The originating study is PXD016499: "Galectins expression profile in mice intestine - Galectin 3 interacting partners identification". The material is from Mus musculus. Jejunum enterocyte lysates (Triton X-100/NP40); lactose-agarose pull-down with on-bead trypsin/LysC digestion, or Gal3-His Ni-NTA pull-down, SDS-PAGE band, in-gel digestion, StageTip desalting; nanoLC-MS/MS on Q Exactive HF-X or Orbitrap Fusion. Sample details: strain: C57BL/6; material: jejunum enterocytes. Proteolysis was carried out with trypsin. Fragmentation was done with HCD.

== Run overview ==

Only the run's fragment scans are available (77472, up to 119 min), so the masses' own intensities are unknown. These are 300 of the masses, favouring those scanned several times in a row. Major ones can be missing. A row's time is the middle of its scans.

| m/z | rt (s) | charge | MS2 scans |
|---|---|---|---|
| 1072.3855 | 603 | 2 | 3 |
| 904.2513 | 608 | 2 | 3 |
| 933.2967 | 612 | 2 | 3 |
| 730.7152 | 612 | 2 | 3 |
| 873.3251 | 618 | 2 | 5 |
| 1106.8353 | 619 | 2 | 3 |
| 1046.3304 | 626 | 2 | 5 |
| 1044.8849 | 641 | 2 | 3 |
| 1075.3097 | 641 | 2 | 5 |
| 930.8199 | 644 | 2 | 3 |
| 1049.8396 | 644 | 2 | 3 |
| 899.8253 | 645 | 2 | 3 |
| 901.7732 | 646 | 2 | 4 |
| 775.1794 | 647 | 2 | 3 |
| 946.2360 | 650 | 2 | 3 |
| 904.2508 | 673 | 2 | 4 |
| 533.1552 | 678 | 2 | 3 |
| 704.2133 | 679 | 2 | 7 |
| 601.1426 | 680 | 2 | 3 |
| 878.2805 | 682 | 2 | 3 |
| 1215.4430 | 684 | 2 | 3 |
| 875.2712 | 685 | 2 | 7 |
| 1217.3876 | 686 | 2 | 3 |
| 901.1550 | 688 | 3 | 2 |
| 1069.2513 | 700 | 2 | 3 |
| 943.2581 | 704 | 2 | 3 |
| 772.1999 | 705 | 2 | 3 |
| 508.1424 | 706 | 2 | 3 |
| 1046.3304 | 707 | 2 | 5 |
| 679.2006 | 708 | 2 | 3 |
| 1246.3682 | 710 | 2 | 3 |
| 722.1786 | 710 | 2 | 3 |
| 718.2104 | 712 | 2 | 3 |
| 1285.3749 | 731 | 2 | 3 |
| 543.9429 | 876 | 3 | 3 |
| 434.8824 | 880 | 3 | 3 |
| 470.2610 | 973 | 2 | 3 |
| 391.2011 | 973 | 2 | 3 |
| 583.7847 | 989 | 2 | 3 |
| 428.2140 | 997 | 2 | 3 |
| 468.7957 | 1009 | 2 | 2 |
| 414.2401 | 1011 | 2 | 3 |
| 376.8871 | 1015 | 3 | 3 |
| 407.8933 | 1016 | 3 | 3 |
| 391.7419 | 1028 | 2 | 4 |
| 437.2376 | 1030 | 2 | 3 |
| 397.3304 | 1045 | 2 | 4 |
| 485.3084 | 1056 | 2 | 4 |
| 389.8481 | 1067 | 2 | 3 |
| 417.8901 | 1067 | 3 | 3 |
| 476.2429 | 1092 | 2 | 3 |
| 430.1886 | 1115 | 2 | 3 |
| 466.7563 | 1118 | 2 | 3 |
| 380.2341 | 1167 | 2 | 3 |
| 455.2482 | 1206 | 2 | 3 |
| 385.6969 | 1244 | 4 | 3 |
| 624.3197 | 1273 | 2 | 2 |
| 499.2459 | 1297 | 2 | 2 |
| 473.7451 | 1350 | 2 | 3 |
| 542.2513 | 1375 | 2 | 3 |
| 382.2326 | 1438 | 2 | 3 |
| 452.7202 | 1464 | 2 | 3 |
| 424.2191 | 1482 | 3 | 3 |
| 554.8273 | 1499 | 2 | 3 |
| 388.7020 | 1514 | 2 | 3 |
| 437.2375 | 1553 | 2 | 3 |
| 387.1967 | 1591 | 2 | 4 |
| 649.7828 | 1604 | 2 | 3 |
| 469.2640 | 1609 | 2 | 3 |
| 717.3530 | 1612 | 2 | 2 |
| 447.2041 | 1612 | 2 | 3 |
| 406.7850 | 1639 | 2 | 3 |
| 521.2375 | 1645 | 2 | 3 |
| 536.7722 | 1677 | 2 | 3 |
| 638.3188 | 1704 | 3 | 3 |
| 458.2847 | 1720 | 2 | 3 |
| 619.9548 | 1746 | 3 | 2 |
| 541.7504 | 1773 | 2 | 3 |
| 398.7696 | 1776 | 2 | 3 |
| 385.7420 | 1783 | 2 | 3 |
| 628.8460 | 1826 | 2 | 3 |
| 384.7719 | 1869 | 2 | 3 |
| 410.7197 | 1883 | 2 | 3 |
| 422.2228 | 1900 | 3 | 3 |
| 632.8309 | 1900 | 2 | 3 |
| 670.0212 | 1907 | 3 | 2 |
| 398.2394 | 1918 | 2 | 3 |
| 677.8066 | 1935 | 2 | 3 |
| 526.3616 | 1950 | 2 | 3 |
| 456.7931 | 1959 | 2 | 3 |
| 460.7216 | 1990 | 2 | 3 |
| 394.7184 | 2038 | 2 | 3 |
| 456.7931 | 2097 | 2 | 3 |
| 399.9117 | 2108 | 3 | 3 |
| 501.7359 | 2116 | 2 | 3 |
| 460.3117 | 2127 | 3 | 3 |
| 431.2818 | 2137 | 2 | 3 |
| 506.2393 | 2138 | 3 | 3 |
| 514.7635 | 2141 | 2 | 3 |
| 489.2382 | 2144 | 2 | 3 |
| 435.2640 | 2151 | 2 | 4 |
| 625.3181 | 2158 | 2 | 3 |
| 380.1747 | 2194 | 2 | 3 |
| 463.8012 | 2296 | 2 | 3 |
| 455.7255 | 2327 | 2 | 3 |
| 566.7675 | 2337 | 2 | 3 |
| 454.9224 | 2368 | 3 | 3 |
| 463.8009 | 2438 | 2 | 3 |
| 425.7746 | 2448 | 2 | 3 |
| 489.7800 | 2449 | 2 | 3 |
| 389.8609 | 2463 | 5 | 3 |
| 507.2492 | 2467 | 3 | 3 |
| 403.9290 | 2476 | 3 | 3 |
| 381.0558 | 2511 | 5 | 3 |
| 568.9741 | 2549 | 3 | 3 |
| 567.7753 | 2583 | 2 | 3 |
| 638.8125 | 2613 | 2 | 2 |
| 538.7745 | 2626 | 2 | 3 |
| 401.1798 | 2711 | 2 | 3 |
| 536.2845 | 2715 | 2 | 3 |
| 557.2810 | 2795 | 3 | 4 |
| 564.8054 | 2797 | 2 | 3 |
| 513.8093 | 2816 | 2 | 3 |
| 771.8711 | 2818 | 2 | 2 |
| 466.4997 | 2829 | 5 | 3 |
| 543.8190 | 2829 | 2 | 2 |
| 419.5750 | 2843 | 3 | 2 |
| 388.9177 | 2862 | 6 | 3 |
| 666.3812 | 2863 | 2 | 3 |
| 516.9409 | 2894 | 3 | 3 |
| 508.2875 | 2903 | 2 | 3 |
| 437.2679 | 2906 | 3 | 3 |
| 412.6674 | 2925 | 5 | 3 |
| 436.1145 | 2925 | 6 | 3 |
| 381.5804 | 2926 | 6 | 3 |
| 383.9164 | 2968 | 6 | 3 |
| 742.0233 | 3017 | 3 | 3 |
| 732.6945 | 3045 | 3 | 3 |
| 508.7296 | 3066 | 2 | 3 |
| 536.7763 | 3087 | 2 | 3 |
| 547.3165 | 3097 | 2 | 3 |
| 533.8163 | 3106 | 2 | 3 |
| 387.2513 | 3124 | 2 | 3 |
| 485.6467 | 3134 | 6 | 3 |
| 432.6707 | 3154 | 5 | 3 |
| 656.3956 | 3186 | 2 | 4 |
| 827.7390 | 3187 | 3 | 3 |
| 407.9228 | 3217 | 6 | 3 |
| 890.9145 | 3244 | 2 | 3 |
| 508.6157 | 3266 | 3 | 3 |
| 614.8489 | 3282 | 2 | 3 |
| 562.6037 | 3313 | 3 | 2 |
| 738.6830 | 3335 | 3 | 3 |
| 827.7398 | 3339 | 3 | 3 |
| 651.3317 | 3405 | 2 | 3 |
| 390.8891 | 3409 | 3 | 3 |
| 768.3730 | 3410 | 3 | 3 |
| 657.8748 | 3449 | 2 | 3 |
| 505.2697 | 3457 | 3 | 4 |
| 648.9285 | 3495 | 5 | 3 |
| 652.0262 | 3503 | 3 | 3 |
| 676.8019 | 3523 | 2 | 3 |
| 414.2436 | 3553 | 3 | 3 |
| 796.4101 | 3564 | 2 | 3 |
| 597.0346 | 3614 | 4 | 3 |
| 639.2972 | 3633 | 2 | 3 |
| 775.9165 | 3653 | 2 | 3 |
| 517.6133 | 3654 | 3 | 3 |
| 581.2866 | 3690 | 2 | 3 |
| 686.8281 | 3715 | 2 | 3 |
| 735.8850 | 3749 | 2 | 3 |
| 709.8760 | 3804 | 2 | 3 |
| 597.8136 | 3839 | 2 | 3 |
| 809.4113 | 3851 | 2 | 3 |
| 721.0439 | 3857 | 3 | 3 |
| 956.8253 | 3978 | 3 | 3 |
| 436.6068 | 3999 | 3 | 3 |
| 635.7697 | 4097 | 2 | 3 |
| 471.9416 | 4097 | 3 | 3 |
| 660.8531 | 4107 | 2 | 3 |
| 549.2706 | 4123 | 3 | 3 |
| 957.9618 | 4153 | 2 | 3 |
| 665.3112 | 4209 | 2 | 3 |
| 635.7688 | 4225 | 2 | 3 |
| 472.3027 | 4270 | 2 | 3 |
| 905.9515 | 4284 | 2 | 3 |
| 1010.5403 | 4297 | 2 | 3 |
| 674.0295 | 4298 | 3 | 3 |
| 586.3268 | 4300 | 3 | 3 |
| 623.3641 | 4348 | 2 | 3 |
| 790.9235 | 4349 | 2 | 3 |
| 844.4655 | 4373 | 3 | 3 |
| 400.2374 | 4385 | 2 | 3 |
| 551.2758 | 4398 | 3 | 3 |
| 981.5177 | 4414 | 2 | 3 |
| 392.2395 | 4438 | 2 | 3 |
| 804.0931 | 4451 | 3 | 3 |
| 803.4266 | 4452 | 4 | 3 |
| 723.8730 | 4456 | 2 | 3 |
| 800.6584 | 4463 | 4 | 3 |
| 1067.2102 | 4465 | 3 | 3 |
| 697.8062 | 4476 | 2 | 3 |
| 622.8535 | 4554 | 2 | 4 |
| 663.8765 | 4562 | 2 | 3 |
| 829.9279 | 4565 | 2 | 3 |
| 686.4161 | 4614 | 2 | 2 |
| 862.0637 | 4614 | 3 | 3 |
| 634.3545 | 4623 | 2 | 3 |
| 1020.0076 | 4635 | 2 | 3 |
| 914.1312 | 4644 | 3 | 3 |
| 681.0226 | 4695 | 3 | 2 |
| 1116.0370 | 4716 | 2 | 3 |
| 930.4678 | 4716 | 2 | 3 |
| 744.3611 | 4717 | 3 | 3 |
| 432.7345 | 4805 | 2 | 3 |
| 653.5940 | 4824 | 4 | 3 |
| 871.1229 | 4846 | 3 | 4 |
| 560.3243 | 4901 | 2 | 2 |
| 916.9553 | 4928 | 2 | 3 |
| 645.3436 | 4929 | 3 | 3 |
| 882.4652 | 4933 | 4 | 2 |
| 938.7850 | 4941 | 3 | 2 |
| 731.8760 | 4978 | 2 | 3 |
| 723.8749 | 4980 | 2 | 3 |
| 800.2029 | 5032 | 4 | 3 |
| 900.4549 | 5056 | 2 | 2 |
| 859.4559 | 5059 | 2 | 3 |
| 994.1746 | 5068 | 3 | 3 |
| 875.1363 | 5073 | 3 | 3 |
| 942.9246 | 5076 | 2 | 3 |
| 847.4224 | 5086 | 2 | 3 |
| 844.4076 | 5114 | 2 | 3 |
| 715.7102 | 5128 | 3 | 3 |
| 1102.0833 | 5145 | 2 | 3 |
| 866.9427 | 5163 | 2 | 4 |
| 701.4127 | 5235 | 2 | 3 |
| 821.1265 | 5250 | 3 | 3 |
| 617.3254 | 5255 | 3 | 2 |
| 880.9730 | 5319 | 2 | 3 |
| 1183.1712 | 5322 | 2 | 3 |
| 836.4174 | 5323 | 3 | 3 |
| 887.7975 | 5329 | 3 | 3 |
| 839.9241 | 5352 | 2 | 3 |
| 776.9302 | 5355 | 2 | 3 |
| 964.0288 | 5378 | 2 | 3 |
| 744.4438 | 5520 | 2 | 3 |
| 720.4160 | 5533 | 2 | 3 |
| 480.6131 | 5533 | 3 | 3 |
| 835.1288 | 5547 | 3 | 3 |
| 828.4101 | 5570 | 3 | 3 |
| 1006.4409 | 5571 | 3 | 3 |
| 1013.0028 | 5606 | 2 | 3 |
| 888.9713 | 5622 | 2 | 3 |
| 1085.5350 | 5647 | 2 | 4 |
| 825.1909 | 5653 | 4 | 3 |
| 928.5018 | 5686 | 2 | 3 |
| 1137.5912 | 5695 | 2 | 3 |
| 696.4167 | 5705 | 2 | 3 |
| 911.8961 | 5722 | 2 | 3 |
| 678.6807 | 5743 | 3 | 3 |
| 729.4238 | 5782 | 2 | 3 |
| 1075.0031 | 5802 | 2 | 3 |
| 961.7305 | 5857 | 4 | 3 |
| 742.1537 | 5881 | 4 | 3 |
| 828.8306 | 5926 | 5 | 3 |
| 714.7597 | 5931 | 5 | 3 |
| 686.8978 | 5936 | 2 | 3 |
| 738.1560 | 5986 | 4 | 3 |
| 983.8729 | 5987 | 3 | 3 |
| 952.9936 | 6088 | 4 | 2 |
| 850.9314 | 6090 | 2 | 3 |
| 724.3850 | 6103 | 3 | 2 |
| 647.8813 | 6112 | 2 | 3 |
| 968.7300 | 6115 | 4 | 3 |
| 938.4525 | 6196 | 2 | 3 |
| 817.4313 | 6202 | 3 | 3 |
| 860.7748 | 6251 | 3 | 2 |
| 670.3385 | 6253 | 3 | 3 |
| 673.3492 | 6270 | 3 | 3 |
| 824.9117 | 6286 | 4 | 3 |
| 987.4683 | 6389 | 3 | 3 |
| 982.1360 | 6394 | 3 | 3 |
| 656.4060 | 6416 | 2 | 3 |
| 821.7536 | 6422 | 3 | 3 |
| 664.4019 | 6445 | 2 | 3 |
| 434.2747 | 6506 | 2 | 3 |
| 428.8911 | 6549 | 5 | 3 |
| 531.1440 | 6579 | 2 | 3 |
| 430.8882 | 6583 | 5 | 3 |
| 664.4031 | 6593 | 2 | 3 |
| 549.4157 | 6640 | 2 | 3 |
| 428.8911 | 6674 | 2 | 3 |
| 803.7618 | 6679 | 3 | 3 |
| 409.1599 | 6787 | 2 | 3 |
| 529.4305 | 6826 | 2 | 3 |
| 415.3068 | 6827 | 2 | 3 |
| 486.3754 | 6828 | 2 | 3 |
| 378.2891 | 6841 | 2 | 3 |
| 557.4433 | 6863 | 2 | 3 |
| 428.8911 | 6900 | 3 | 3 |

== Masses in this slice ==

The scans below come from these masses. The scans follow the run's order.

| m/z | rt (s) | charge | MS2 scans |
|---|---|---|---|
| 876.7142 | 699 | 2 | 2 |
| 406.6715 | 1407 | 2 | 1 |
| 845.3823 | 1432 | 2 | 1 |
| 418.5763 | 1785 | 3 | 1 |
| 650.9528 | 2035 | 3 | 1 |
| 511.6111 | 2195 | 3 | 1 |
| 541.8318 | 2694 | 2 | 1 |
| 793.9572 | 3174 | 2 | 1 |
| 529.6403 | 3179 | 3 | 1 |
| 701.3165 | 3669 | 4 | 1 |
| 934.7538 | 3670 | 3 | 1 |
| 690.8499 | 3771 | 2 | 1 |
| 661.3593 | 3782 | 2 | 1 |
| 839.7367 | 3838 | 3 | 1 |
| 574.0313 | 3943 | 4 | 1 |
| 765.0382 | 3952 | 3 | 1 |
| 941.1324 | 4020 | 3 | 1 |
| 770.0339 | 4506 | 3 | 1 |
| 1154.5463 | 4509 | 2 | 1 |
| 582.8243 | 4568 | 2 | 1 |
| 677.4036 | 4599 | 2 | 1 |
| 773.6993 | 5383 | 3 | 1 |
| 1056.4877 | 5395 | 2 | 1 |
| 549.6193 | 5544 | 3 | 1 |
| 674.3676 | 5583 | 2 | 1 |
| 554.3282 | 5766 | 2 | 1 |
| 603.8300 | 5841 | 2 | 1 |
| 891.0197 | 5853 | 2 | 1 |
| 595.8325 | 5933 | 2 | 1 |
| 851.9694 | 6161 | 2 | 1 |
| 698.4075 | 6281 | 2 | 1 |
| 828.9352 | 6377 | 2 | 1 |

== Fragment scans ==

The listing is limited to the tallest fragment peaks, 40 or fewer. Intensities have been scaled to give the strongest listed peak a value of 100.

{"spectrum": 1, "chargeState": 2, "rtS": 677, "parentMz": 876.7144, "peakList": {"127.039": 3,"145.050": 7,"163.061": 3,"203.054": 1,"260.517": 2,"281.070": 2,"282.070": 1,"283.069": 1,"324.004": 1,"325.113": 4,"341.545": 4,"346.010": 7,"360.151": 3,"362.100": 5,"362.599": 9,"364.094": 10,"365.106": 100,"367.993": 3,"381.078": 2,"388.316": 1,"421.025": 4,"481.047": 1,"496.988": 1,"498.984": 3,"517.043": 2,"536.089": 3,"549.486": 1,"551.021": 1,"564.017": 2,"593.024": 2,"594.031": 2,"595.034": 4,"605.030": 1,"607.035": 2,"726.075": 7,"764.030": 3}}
Best candidate: unknown

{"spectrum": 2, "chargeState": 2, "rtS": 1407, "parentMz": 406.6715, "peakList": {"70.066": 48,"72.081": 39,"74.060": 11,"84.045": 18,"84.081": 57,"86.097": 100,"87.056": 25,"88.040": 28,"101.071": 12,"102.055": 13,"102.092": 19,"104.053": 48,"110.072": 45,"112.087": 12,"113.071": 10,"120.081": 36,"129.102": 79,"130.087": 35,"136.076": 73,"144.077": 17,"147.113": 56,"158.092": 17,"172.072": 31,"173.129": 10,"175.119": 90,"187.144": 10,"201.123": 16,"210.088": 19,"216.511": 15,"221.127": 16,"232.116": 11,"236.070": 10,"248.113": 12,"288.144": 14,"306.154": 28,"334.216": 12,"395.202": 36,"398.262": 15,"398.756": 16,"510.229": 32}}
Best candidate: NGMDGYR - 0.90
Explained peaks:
a1 87.056
Imm-D 88.040
Imm-M 104.053
Imm-R-NH3 112.087
Imm-Y 136.076
a2 144.077
y1-NH3 158.092
b2 172.072
y1 175.119
y3 395.202
y4 510.229

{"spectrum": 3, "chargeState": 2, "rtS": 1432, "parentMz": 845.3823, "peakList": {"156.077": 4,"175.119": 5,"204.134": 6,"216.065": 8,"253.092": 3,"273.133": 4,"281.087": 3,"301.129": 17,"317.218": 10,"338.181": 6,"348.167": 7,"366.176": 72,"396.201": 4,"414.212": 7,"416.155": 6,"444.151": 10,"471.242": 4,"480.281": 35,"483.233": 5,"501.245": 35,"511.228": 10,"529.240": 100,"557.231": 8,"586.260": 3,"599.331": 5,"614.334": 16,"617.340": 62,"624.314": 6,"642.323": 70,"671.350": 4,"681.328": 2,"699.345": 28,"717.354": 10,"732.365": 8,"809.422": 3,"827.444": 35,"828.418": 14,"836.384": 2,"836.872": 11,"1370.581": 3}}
Best candidate: RYPAGASAPHC[Carbamidomethyl]EMSR - 0.60
Explained peaks:
y1 175.119
b4-NH3 471.242
p-H2O++ 836.384
p-NH3++ 836.872
y13 1370.581

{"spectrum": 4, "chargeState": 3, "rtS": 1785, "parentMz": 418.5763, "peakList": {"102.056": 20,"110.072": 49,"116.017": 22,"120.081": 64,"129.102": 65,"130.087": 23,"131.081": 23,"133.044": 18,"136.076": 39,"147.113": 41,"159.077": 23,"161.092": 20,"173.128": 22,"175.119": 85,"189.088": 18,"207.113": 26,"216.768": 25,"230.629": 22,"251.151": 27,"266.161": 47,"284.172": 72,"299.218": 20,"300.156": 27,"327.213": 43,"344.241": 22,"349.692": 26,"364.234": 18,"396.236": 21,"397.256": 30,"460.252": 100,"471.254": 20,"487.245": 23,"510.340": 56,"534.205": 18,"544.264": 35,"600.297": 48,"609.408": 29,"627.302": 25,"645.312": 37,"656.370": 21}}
Best candidate: RGLC[Carbamidomethyl]GTVLIHK - 0.99
Explained peaks:
Imm-H 110.072
y1-H2O 129.102
y1-NH3 130.087
Imm-C(cam) 133.044
y1 147.113
y2-H2O 266.161
y2 284.172
a3 299.218
b3 327.213
LIH internal 364.234
y3 397.256
b4 487.245
y4 510.340
b5 544.264
y5 609.408
b6-H2O 627.302
b6 645.312

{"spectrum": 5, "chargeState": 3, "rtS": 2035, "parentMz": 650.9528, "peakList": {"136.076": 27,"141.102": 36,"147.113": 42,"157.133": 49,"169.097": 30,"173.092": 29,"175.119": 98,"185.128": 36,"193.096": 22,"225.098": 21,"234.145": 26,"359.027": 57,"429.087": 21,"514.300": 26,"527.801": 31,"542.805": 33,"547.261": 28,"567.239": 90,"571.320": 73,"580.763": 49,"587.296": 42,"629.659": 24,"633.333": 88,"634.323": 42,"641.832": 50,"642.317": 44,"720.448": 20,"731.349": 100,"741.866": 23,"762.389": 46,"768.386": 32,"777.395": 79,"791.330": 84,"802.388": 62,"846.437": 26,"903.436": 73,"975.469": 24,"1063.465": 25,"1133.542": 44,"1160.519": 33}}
Best candidate: HSPPQEDPC[Carbamidomethyl]TAC[Carbamidomethyl]GPLER - 0.99
Explained peaks:
y1 175.119
b2 225.098
y4 514.300
b5 547.261
PPQED internal 567.239
y5 571.320
y10++ 580.763
y6 731.349
b7 791.330
y7 802.388
y8 903.436
y9 1063.465
y10 1160.519

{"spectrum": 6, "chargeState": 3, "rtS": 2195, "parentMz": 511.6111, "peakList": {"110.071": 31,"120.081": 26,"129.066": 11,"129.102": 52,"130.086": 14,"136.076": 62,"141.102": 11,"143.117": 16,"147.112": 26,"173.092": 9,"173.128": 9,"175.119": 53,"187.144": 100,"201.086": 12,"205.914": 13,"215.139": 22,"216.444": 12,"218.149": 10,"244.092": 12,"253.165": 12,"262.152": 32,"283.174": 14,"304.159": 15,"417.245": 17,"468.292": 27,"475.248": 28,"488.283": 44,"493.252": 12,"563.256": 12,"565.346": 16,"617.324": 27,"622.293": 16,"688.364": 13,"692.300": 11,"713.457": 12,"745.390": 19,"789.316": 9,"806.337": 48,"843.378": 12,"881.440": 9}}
Best candidate: LRPPGSTGDSPPVPR - 0.90
Explained peaks:
y1 175.119
b2-NH3 253.165
y5++ 283.174
y4 468.292
y5 565.346
b9 881.440
Probable second peptide in the scan: IGGHGAEYGAEALER, 3+, precursor 510.58. Ions: y2 304.159, y3 417.245, y4 488.283, b6 493.252, y5 617.324, b7 622.293, y6 688.364

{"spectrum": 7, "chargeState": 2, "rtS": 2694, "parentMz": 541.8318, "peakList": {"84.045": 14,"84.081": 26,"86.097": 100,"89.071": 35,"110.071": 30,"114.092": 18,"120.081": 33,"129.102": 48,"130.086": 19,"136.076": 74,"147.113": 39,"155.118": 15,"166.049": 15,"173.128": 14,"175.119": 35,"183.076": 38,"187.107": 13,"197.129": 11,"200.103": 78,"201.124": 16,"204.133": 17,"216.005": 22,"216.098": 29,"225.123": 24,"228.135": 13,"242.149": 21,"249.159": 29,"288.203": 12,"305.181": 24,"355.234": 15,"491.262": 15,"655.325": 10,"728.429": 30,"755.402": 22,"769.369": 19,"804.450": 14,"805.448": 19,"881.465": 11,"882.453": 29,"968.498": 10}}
Best candidate: [Delta:H(2)C(2)]-SKLPNTVLGK - 0.35
Explained peaks:
Imm-K-NH3 84.081
Imm-L/I 86.097
y1-H2O 129.102
y1-NH3 130.086
y1 147.113
y2-NH3 187.107
y2 204.133
b2-NH3 225.123
b2 242.149
b3 355.234
y7 728.429

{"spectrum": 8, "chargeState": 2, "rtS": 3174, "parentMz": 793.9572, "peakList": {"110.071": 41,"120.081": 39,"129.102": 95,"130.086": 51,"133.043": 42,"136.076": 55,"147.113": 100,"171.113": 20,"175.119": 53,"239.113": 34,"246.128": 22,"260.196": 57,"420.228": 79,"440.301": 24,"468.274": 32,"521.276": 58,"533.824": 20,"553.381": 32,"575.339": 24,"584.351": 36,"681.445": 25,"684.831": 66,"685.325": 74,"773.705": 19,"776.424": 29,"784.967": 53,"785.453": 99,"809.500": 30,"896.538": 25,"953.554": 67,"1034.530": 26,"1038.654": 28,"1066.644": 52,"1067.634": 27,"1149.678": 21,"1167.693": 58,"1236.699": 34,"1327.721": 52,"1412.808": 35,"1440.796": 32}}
Best candidate: RIAVIGAGASGLTC[Carbamidomethyl]IK - 0.99
Explained peaks:
y1-H2O 129.102
y1-NH3 130.086
Imm-C(cam) 133.043
y1 147.113
AV internal 171.113
y2 260.196
y3 420.228
b4 440.301
b11-H2O++ 468.274
y4 521.276
b12++ 533.824
b5 553.381
b13-H2O++ 575.339
b13++ 584.351
b7 681.445
p-NH3++ 785.453
b9 809.500
b10 896.538
b11 953.554
y11 1034.530
b12 1066.644
b13-H2O 1149.678
b13 1167.693
b14 1327.721
y15-H2O 1412.808
b15 1440.796

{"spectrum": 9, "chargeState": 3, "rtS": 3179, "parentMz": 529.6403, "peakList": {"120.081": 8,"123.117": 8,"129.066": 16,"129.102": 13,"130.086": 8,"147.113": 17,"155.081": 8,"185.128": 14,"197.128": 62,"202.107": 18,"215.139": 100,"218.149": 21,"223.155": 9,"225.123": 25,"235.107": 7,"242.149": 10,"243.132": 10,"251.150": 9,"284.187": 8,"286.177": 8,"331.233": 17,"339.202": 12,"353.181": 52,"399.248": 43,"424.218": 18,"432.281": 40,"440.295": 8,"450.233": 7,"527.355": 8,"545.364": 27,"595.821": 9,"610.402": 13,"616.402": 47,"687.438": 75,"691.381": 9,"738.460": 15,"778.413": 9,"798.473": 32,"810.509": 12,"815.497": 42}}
Best candidate: RIAVIGAGASGLTC[Carbamidomethyl]IK - 0.90
Explained peaks:
y1-H2O 129.102
y1-NH3 130.086
y1 147.113
y3-NH3++ 202.107
b4 440.295
b6 610.402
y6 691.381
b8 738.460
y7 778.413

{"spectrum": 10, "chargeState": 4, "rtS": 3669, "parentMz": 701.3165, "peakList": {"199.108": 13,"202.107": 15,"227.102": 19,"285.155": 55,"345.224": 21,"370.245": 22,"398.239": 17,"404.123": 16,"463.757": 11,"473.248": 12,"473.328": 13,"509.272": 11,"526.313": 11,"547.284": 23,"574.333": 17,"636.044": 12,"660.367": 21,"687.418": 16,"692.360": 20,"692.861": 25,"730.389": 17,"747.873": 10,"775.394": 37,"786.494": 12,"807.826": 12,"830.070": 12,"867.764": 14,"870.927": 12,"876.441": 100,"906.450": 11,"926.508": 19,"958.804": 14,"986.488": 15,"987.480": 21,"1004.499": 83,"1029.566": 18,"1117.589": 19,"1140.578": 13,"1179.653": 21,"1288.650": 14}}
Best candidate: FDPEANSDDAC[Carbamidomethyl]TYHPGVPVFHDALK - 0.60
Explained peaks:
y8++ 463.757
y6 730.389
y15++ 870.927
y16++ 906.450
y8 926.508
y11 1179.653
Probable second peptide in the scan: IGNLQTDLSDGLR, 2+, precursor 701.37. Ions: b3 285.155, y3 345.224, b4 398.239, y5 547.284, y6 660.367, y7 775.394, y8 876.441, y9 1004.499, y10 1117.589, y12 1288.650

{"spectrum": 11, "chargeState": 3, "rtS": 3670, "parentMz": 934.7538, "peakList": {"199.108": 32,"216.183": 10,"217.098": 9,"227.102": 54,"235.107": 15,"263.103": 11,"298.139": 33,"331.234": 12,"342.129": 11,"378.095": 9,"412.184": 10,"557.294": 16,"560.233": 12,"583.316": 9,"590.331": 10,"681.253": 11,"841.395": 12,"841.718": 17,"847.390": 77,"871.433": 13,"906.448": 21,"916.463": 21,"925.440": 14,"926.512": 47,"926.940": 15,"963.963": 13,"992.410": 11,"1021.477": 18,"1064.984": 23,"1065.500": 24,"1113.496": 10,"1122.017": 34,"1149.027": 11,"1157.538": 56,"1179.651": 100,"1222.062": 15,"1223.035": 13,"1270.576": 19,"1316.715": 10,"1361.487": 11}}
Best candidate: FDPEANSDDAC[Carbamidomethyl]TYHPGVPVFHDALK - 0.99
Explained peaks:
PE-CO internal 199.108
PE internal 227.102
a2 235.107
b2 263.103
PEA internal 298.139
y3 331.234
DPE internal 342.129
PEAN internal 412.184
b5 560.233
y5 583.316
y11++ 590.331
y23+++ 847.390
y16++ 906.448
y8 926.512
y17++ 963.963
y18++ 1021.477
y19++ 1064.984
y20-NH3++ 1113.496
y20++ 1122.017
y21-NH3++ 1149.027
y21++ 1157.538
y11 1179.651
y22++ 1222.062
y23++ 1270.576
y12 1316.715

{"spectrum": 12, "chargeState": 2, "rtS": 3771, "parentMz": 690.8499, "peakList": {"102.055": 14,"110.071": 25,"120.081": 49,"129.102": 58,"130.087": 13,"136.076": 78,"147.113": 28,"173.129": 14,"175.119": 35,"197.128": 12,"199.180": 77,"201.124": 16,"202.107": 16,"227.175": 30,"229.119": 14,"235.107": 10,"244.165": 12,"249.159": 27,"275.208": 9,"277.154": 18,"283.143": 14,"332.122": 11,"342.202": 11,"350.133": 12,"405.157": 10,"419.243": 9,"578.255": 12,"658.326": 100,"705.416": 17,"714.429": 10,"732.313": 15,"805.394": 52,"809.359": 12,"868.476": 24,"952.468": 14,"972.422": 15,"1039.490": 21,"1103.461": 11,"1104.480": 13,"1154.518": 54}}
Best candidate: IIDSFFPNGSQR - 0.99
Explained peaks:
Imm-F 120.081
y1 175.119
a2 199.180
ID-CO internal 201.124
b2 227.175
ID internal 229.119
SF internal 235.107
DSF-H2O internal 332.122
b3 342.202
DSF internal 350.133
y6 658.326
y7 805.394
y8 952.468
y9 1039.490
y10 1154.518

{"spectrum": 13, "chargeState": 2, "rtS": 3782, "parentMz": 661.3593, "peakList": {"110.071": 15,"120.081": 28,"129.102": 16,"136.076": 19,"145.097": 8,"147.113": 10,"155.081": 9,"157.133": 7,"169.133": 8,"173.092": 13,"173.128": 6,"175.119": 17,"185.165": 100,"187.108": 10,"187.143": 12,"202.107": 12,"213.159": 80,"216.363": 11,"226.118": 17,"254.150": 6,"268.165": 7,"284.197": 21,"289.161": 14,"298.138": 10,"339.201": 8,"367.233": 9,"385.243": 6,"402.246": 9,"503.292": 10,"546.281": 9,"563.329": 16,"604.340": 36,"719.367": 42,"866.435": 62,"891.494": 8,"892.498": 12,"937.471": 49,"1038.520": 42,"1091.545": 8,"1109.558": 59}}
Best candidate: VLATAFDTTLGGR - 0.99
Explained peaks:
Imm-F 120.081
AT-CO internal 145.097
AT-H2O internal 155.081
AT internal 173.092
y1 175.119
a2 185.165
b2 213.159
b3 284.197
y3 289.161
b4-H2O 367.233
b4 385.243
y4 402.246
y5 503.292
y11-H2O++ 546.281
y6 604.340
y7 719.367
y8 866.435
y9 937.471
y10 1038.520
y11-H2O 1091.545
y11 1109.558

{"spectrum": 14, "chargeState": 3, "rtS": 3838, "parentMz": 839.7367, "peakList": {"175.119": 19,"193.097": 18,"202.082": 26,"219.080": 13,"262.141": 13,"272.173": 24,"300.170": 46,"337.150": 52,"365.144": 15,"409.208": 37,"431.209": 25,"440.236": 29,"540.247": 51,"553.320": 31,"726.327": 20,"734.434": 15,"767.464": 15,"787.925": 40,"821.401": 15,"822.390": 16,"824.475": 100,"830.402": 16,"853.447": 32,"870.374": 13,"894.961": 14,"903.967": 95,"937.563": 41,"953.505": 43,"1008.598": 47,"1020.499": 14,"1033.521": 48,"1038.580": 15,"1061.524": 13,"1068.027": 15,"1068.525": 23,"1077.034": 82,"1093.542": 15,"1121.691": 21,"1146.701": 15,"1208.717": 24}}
Best candidate: SGGYSC[Carbamidomethyl]VTMGGDHSLAIGTIIGHAR - 0.99
Explained peaks:
y1 175.119
b3 202.082
a4 337.150
b4 365.144
y4 440.236
y5 553.320
y7 767.464
y16++ 787.925
y8 824.475
y17++ 853.447
y18-H2O++ 894.961
y18++ 903.967
y9 937.563
y19++ 953.505
y10 1008.598
y20++ 1033.521
y21-H2O++ 1068.027
y21-NH3++ 1068.525
y21++ 1077.034
y11 1121.691
y12 1208.717

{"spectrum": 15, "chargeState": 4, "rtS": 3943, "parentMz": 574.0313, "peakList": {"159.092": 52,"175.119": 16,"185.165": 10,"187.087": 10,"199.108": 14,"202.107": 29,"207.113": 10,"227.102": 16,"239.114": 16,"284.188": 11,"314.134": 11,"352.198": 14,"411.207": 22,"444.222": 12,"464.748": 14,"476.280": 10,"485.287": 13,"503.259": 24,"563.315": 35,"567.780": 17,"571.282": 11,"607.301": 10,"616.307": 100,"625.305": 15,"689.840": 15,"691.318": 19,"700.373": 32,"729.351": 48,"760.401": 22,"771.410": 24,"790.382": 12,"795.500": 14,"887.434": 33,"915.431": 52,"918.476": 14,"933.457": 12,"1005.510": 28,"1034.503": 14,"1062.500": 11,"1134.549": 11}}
Best candidate: LRDGETGWFPESFAHSITSR - 0.99
Explained peaks:
Imm-W 159.092
y1 175.119
PE-CO internal 199.108
PE internal 227.102
PES internal 314.134
y11+++ 411.207
y4 476.280
y9++ 503.259
y5 563.315
y10++ 567.780
b5 571.282
y11-H2O++ 607.301
y11++ 616.307
y12++ 689.840
y6 700.373
b7 729.351
y7 771.410
a8 887.434
b8 915.431
y8 918.476
y9 1005.510
a9 1034.503
b9 1062.500
y10 1134.549

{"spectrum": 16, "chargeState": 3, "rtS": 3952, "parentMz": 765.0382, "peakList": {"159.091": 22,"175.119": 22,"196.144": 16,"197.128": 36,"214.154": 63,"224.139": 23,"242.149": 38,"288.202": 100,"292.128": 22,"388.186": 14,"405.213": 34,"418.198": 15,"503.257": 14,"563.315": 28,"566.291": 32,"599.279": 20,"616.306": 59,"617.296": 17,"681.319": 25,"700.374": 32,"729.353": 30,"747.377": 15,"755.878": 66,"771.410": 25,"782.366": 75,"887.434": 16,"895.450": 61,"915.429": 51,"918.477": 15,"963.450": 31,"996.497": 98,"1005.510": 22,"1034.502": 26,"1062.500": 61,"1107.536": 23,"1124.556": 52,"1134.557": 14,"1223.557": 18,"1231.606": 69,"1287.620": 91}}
Same neutral mass as scan 15, at another charge and at about the same time. Recurring here: scan 15's y5, y6, y7, y8, y9, y9++, y10 and y11++.
Best candidate: LRDGETGWFPESFAHSITSR - 0.99
Explained peaks:
Imm-W 159.091
y1 175.119
y9++ 503.257
y5 563.315
y11++ 616.306
y6 700.374
b7 729.353
y7 771.410
a8 887.434
b8 915.429
y8 918.477
y9 1005.510
a9 1034.502
b9 1062.500
y10 1134.557
y11 1231.606
Probable second peptide in the scan: QLYQTLTDYDIR, 2+, precursor 764.89. Ions: b2 242.149, y2 288.202, b3 405.213, y4 566.291, y5 681.319, y6 782.366, y7 895.450, y8 996.497, y9 1124.556, y10 1287.620

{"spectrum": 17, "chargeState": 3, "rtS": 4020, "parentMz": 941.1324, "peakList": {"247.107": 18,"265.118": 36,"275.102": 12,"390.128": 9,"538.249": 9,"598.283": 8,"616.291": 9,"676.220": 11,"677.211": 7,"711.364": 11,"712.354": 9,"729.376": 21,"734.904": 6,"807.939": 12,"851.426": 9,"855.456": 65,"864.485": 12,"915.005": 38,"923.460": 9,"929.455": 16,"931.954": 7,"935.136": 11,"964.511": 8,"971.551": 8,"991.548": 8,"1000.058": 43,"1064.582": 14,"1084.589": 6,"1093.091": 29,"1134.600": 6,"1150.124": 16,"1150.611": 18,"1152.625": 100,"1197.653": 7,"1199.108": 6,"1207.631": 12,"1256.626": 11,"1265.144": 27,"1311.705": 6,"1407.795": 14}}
Best candidate: EYDDNGEGITIFRPLHLANKFEDK - 0.99
Explained peaks:
a2 265.118
b2-H2O 275.102
b3-H2O 390.128
y4 538.249
b6-H2O 676.220
b6-NH3 677.211
y13++ 807.939
y7 851.426
y14++ 864.485
y15++ 915.005
p-H2O+++ 935.136
y8 964.511
y16++ 971.551
y17-NH3++ 991.548
y17++ 1000.058
y18++ 1064.582
y19-NH3++ 1084.589
y19++ 1093.091
y20++ 1150.124
y21-NH3++ 1199.108
y21++ 1207.631
y22-NH3++ 1256.626
y22++ 1265.144
y11 1311.705
Probable second peptide in the scan: TLASENIPSLPPGGELASK, 2+, precursor 941.00. Ions: b6 616.291, b7 729.376, y9 855.456, y12 1152.625

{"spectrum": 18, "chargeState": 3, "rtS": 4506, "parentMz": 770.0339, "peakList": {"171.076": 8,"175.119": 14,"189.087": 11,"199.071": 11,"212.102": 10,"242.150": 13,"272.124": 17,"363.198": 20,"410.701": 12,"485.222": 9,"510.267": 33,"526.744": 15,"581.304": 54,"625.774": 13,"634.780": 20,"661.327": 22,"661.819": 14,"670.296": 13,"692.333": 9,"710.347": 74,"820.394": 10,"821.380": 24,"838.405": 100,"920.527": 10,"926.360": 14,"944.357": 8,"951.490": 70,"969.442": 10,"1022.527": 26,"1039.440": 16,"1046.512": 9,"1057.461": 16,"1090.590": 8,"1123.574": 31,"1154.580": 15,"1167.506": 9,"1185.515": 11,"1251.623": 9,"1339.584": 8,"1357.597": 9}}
Best candidate: ESPYDHQSLQTALQEAFTSR - 0.99
Explained peaks:
y1 175.119
a2 189.087
b2-H2O 199.071
LQ internal 242.150
y3 363.198
y7-H2O++ 410.701
y4 510.267
y5 581.304
b11-H2O++ 634.780
b12-H2O++ 670.296
y6-H2O 692.333
y6 710.347
y7-H2O 820.394
y7-NH3 821.380
y7 838.405
b8-H2O 926.360
y8 951.490
y9 1022.527
b9-H2O 1039.440
y18++ 1046.512
b9 1057.461
y10 1123.574
b10-H2O 1167.506
b10 1185.515
y11 1251.623
b12-H2O 1339.584
b12 1357.597

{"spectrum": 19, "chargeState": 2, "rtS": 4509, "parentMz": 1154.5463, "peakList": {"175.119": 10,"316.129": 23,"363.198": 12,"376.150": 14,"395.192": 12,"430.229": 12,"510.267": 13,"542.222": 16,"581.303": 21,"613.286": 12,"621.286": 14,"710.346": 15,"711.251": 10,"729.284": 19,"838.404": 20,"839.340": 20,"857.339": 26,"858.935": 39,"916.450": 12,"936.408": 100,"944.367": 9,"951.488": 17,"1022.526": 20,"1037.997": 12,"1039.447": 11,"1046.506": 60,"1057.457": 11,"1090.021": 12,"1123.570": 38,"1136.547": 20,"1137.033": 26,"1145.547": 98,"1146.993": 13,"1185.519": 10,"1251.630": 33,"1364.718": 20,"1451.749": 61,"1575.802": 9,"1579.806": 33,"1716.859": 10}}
The same neutral mass as scan 18, at another charge and at about the same time. Recurring here: scan 18's y5, y6, y7, y8, y9, y10, y11 and y18++.
Best candidate: ESPYDHQSLQTALQEAFTSR - 0.99
Explained peaks:
y1 175.119
y3 363.198
PYD internal 376.150
SLQT internal 430.229
y4 510.267
y5 581.303
y6 710.346
b6 729.284
y7 838.404
b7 857.339
y15++ 858.935
y16++ 916.450
b8 944.367
y8 951.488
y9 1022.526
y18-NH3++ 1037.997
b9-H2O 1039.447
y18++ 1046.506
b9 1057.457
y19++ 1090.021
y10 1123.570
p-H2O++ 1145.547
b10 1185.519
y11 1251.630
y12 1364.718
y13 1451.749
y14 1579.806
y15 1716.859

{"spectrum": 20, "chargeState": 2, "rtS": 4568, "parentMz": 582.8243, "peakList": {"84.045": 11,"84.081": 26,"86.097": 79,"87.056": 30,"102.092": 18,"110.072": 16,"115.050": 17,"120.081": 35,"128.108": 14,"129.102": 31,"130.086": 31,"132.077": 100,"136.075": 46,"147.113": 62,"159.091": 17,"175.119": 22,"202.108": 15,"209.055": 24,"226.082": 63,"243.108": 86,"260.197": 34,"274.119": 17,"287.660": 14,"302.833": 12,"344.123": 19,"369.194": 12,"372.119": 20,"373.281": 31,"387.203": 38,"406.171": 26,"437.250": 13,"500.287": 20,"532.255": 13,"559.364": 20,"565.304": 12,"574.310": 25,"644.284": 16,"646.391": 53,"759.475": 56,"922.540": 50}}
Best candidate: NQYLSWLIK - 0.99
Explained peaks:
Imm-Q-NH3 84.045
Imm-K-NH3 84.081
Imm-L/I 86.097
a1 87.056
y1-H2O 129.102
y1-NH3 130.086
Imm-Y 136.075
y1 147.113
Imm-W 159.091
b2-NH3 226.082
b2 243.108
y2 260.197
SW internal 274.119
LSW-H2O internal 369.194
y3 373.281
LSW internal 387.203
b3 406.171
LSWL internal 500.287
y4 559.364
p-NH3++ 574.310
y5 646.391
y6 759.475
y7 922.540

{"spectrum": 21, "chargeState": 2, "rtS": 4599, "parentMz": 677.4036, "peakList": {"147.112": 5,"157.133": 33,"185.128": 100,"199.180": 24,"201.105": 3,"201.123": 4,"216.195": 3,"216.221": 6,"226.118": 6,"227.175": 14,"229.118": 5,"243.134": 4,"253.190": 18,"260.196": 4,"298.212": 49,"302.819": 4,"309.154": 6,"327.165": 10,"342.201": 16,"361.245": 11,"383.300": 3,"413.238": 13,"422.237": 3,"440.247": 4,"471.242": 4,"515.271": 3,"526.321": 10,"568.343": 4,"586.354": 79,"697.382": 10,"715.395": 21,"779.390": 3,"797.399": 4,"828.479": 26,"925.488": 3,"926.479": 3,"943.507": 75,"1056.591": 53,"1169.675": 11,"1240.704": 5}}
Best candidate: IAILDIEPQTLK - 0.99
Explained peaks:
y1 147.112
a2 157.133
b2 185.128
IL-CO internal 199.180
LD-CO internal 201.123
PQ internal 226.118
IL internal 227.175
LD internal 229.118
IE internal 243.134
y2 260.196
b3 298.212
PQT-H2O internal 309.154
PQT internal 327.165
ILD internal 342.201
y3 361.245
AILD internal 413.238
PQTL internal 440.247
LDIE internal 471.242
b5 526.321
y5-H2O 568.343
y5 586.354
y6-H2O 697.382
y6 715.395
y7 828.479
y8-H2O 925.488
y8-NH3 926.479
y8 943.507
y9 1056.591
y10 1169.675
y11 1240.704

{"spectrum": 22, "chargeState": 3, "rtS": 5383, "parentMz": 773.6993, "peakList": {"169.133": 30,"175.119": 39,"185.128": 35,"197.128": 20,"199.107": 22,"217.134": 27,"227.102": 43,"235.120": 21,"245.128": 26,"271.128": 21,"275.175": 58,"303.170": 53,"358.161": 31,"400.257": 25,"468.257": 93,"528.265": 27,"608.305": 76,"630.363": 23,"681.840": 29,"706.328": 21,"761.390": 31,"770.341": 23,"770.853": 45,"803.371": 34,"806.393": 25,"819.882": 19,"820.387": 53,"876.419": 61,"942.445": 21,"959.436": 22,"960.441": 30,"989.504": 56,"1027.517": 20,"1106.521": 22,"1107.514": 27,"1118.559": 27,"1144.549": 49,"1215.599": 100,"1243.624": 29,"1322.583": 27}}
Best candidate: [Acetyl]-LDSLGLC[Carbamidomethyl]PVSC[Carbamidomethyl]SMEFIPHSK - 0.40
Explained peaks:
b2 271.128
b3 358.161
y4 468.257
b5 528.265
y11 1322.583

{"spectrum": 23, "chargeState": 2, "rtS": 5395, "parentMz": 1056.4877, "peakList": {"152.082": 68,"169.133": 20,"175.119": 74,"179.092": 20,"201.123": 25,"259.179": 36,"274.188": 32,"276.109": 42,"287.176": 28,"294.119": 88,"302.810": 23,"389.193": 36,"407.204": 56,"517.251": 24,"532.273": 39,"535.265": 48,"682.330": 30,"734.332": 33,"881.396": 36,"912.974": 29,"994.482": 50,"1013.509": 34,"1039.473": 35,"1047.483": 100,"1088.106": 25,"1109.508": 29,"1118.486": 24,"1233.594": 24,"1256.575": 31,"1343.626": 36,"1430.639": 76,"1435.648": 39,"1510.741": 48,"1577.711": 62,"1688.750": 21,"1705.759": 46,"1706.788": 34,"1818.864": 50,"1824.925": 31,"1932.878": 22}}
Best candidate: [Acetyl]-HNIQFSSFDIFSDEEVR - 0.90
Explained peaks:
a1 152.082
y1 175.119
y2 274.188
b2-H2O 276.109
b2 294.119
b3-H2O 389.193
b3 407.204
b4-H2O 517.251
y4 532.273
b4 535.265
b5 682.330
y6 734.332
y7 881.396
y8 994.482
p-H2O++ 1047.483
y9 1109.508
b9 1118.486
y10 1256.575
y11 1343.626
y12 1430.639
y13 1577.711
y14-NH3 1688.750
y14 1705.759
y15 1818.864
y16 1932.878

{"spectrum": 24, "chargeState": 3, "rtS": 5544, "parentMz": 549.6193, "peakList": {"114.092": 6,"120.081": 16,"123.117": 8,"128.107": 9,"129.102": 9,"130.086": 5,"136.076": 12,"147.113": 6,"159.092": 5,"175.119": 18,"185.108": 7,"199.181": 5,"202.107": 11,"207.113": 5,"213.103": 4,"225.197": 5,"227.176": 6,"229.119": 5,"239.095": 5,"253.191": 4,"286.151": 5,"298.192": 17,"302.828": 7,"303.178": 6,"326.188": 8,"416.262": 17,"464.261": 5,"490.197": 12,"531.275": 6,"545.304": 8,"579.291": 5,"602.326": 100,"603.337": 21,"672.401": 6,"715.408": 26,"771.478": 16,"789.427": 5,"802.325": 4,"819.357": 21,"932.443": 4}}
Best candidate: IDM[Oxidation]NLTDLLGELQR - 0.99
Explained peaks:
y1 175.119
LL-CO internal 199.181
LL internal 227.176
b2 229.119
y2-NH3 286.151
y2 303.178
y3 416.262
b4 490.197
y4 545.304
y5 602.326
y6 715.408
b7-NH3 802.325
b7 819.357
b8 932.443

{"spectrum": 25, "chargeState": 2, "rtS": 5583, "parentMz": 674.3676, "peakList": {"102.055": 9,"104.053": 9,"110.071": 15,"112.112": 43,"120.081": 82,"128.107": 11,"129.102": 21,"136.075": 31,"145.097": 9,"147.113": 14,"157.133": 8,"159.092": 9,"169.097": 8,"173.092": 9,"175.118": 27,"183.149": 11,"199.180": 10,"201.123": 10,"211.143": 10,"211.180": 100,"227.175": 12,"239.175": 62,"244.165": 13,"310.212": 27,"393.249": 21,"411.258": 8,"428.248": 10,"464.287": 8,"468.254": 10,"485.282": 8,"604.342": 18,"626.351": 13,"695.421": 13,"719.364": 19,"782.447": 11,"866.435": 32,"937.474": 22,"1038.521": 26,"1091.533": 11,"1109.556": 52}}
Relative to scan 13, the neutral mass is about 26.02 Da heavier. The peaks in common include that scan's y1, y6, y7, y8, y9, y10 and y11. Moved by the same mass: scan 13's b2 to 239.175, b3 to 310.212, b4 to 411.258.
Best candidate: [Delta:H(2)C(2)]-VLATAFDTTLGGR - 0.80
Explained peaks:
Imm-F 120.081
AT-CO internal 145.097
AT internal 173.092
y1 175.118
a2 211.180
b2 239.175
b3 310.212
b4-H2O 393.249
b4 411.258
b5-H2O 464.287
y5-H2O 485.282
y6 604.342
y7 719.364
y8 866.435
y9 937.474
y10 1038.521
y11 1109.556

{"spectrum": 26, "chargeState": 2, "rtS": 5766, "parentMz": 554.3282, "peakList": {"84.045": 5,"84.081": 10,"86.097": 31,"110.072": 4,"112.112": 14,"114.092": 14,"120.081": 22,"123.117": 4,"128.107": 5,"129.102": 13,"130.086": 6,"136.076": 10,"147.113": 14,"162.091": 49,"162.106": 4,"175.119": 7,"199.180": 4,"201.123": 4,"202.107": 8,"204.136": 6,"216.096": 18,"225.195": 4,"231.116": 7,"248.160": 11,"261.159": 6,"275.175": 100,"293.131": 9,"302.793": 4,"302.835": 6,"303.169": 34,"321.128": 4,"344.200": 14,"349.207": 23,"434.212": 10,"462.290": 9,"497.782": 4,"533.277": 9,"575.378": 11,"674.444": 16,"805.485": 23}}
Best candidate: [Delta:H(2)C(2)]-LYMVLITTK - 0.80
Explained peaks:
Imm-K-NH3 84.081
Imm-L/I 86.097
a1 112.112
y1-H2O 129.102
y1-NH3 130.086
Imm-Y 136.076
y1 147.113
MV internal 231.116
y2 248.160
a2 275.175
b2 303.169
MVL internal 344.200
y3 349.207
b3 434.212
y4 462.290
b4 533.277
y5 575.378
y6 674.444
y7 805.485

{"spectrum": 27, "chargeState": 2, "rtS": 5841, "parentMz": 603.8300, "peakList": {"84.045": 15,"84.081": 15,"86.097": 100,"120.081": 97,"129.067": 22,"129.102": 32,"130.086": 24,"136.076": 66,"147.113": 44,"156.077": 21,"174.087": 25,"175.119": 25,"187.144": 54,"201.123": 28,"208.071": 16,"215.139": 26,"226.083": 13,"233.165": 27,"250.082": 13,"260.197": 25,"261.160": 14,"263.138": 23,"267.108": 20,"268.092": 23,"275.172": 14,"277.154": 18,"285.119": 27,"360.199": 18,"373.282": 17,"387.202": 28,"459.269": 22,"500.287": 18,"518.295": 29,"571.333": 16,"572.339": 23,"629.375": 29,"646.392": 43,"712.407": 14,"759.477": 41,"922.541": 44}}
Against scan 20, this peptide measures about 42.01 Da heavier. Shared peaks include that scan's y1, y2, y3, y5, y6 and y7. Shifted by that mass: scan 20's b2 to 285.119.
Best candidate: [Acetyl]-NQYLSWLIK - 0.80
Explained peaks:
Imm-Q-NH3 84.045
Imm-K-NH3 84.081
Imm-L/I 86.097
a1 129.067
y1-H2O 129.102
y1-NH3 130.086
Imm-Y 136.076
y1 147.113
LS internal 201.123
y2 260.197
b2-H2O 267.108
b2-NH3 268.092
YL internal 277.154
b2 285.119
y3 373.282
LSW internal 387.202
LSWL internal 500.287
y5 646.392
y6 759.477
y7 922.541

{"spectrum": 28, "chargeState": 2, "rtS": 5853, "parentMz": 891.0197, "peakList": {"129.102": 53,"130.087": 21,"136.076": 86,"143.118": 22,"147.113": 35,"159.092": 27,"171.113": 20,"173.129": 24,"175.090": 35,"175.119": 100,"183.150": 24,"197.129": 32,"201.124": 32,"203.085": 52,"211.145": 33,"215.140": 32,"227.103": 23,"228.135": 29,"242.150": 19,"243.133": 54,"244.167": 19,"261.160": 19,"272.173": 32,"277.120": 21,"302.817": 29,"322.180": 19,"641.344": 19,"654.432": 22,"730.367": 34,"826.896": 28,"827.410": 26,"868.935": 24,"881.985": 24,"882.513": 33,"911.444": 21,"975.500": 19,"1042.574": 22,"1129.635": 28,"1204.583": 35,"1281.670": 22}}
Best candidate: no reliable match

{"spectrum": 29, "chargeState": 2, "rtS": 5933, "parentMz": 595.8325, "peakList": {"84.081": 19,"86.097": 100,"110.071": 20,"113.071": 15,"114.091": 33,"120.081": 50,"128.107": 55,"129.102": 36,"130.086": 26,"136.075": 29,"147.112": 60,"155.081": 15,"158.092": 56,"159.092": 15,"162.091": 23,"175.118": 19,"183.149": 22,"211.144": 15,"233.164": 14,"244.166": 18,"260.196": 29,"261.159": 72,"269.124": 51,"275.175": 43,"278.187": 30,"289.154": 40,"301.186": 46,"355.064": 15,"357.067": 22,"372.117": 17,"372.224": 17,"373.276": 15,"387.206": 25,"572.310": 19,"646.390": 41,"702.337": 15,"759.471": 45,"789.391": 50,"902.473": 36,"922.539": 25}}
Compared with scan 20, this peptide measures about 26.02 Da heavier. Recurring here: that scan's y1, y2, y3, y5, y6 and y7. Shifted by that mass: that scan's b2 to 269.124.
Best candidate: [Delta:H(2)C(2)]-NQYLSWLIK - 0.85
Explained peaks:
Imm-K-NH3 84.081
Imm-L/I 86.097
a1 113.071
y1-H2O 129.102
y1-NH3 130.086
Imm-Y 136.075
y1 147.112
Imm-W 159.092
y2 260.196
b2 269.124
y3 373.276
y5 646.390
y6 759.471
y7 922.539

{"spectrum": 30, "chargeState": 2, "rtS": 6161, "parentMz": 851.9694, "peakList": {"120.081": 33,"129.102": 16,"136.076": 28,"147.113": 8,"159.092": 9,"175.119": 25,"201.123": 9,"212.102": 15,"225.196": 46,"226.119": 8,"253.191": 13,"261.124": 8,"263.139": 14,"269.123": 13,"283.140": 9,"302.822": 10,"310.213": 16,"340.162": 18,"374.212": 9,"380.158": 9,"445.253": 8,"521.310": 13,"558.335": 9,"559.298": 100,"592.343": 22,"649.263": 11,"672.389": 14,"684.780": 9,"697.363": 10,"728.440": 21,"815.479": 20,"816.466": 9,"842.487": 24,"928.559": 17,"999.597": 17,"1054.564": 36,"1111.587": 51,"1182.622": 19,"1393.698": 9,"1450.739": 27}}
Best candidate: [Delta:H(2)C(2)]-LLGPNAGPDGLIPWTR - 0.85
Explained peaks:
Imm-W 159.092
y1 175.119
PN internal 212.102
a2 225.196
AGP internal 226.119
b2 253.191
GPN internal 269.123
PNA internal 283.140
b3 310.213
GPNA internal 340.162
b5 521.310
y4 559.298
b6 592.343
y5 672.389
y13++ 697.363
y7 842.487
y9 1054.564
y10 1111.587
y11 1182.622
y14 1450.739

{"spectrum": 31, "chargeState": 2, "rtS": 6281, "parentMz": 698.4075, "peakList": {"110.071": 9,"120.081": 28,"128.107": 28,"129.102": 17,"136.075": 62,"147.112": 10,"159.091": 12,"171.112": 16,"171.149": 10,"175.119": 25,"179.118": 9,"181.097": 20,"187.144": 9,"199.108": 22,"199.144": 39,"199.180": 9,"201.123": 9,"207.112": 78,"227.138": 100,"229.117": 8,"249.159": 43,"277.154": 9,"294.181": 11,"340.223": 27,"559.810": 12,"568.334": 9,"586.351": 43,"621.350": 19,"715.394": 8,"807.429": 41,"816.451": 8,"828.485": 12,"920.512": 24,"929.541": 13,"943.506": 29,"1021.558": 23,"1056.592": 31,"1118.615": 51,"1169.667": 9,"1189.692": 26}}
Relative to scan 21, this peptide measures about 42.01 Da heavier. The peaks in common include that scan's y1, y5, y6, y7, y8, y9 and y10. Moved by the same mass: that scan's b2 to 227.138, b3 to 340.223, b5 to 568.334.
Best candidate: [Acetyl]-IAILDIEPQTLK - 0.80
Explained peaks:
a1 128.107
y1-H2O 129.102
y1 147.112
a2 199.144
LD-CO internal 201.123
b2 227.138
LD internal 229.117
b3 340.223
b5 568.334
y5 586.351
y6 715.394
y7 828.485
y8 943.506
y9 1056.592
b10-H2O 1118.615
y10 1169.667

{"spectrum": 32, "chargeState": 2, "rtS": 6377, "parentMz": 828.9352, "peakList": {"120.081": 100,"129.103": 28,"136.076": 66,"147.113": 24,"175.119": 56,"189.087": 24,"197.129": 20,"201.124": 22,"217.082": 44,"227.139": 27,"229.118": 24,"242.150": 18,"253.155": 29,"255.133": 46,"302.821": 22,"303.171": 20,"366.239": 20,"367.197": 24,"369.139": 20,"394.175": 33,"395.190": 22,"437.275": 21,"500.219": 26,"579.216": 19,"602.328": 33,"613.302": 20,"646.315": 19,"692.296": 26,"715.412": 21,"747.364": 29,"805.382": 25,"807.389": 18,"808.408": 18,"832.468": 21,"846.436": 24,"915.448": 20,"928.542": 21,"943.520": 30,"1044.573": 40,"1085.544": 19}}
Against scan 24, this peptide measures about 10.02 Da heavier. Recurring here: scan 24's y1, y5 and y6. Shifted by that mass: that scan's b4 to 500.219.
Best candidate: [Delta:H(2)C(2)]-IDMNLTDLLGELQR - 0.85
Explained peaks:
y1 175.119
a2 227.139
b2 255.133
b4 500.219
y5 602.328
b5 613.302
y6 715.412
y8 943.520
y9 1044.573

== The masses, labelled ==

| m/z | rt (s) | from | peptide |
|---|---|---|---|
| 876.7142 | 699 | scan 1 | unlabelled |
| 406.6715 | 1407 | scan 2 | NGMDGYR |
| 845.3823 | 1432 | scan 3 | RYPAGASAPHC[Carbamidomethyl]EMSR (uncertain) |
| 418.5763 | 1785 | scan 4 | RGLC[Carbamidomethyl]GTVLIHK |
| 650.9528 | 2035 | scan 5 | HSPPQEDPC[Carbamidomethyl]TAC[Carbamidomethyl]GPLER |
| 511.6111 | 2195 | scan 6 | LRPPGSTGDSPPVPR |
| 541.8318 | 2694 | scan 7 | [Delta:H(2)C(2)]-SKLPNTVLGK (only a guess) |
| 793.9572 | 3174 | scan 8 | RIAVIGAGASGLTC[Carbamidomethyl]IK |
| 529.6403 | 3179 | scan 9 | RIAVIGAGASGLTC[Carbamidomethyl]IK |
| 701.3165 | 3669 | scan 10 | FDPEANSDDAC[Carbamidomethyl]TYHPGVPVFHDALK (uncertain) |
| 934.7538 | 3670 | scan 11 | FDPEANSDDAC[Carbamidomethyl]TYHPGVPVFHDALK |
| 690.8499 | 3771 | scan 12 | IIDSFFPNGSQR |
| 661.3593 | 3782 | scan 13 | VLATAFDTTLGGR |
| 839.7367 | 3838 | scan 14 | SGGYSC[Carbamidomethyl]VTMGGDHSLAIGTIIGHAR |
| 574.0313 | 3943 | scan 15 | LRDGETGWFPESFAHSITSR |
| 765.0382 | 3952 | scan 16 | LRDGETGWFPESFAHSITSR |
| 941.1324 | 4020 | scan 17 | EYDDNGEGITIFRPLHLANKFEDK |
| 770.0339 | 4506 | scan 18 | ESPYDHQSLQTALQEAFTSR |
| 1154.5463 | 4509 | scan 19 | ESPYDHQSLQTALQEAFTSR |
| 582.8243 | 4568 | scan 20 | NQYLSWLIK |
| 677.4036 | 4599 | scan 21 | IAILDIEPQTLK |
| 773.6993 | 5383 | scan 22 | [Acetyl]-LDSLGLC[Carbamidomethyl]PVSC[Carbamidomethyl]SMEFIPHSK (only a guess) |
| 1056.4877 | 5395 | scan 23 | [Acetyl]-HNIQFSSFDIFSDEEVR |
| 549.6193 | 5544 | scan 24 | IDM[Oxidation]NLTDLLGELQR |
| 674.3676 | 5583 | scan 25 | [Delta:H(2)C(2)]-VLATAFDTTLGGR (uncertain) |
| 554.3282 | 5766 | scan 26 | [Delta:H(2)C(2)]-LYMVLITTK (uncertain) |
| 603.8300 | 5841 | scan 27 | [Acetyl]-NQYLSWLIK (uncertain) |
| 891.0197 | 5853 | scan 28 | unlabelled |
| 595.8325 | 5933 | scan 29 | [Delta:H(2)C(2)]-NQYLSWLIK |
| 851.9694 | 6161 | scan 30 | [Delta:H(2)C(2)]-LLGPNAGPDGLIPWTR |
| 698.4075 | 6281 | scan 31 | [Acetyl]-IAILDIEPQTLK (uncertain) |
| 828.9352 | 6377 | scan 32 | [Delta:H(2)C(2)]-IDMNLTDLLGELQR |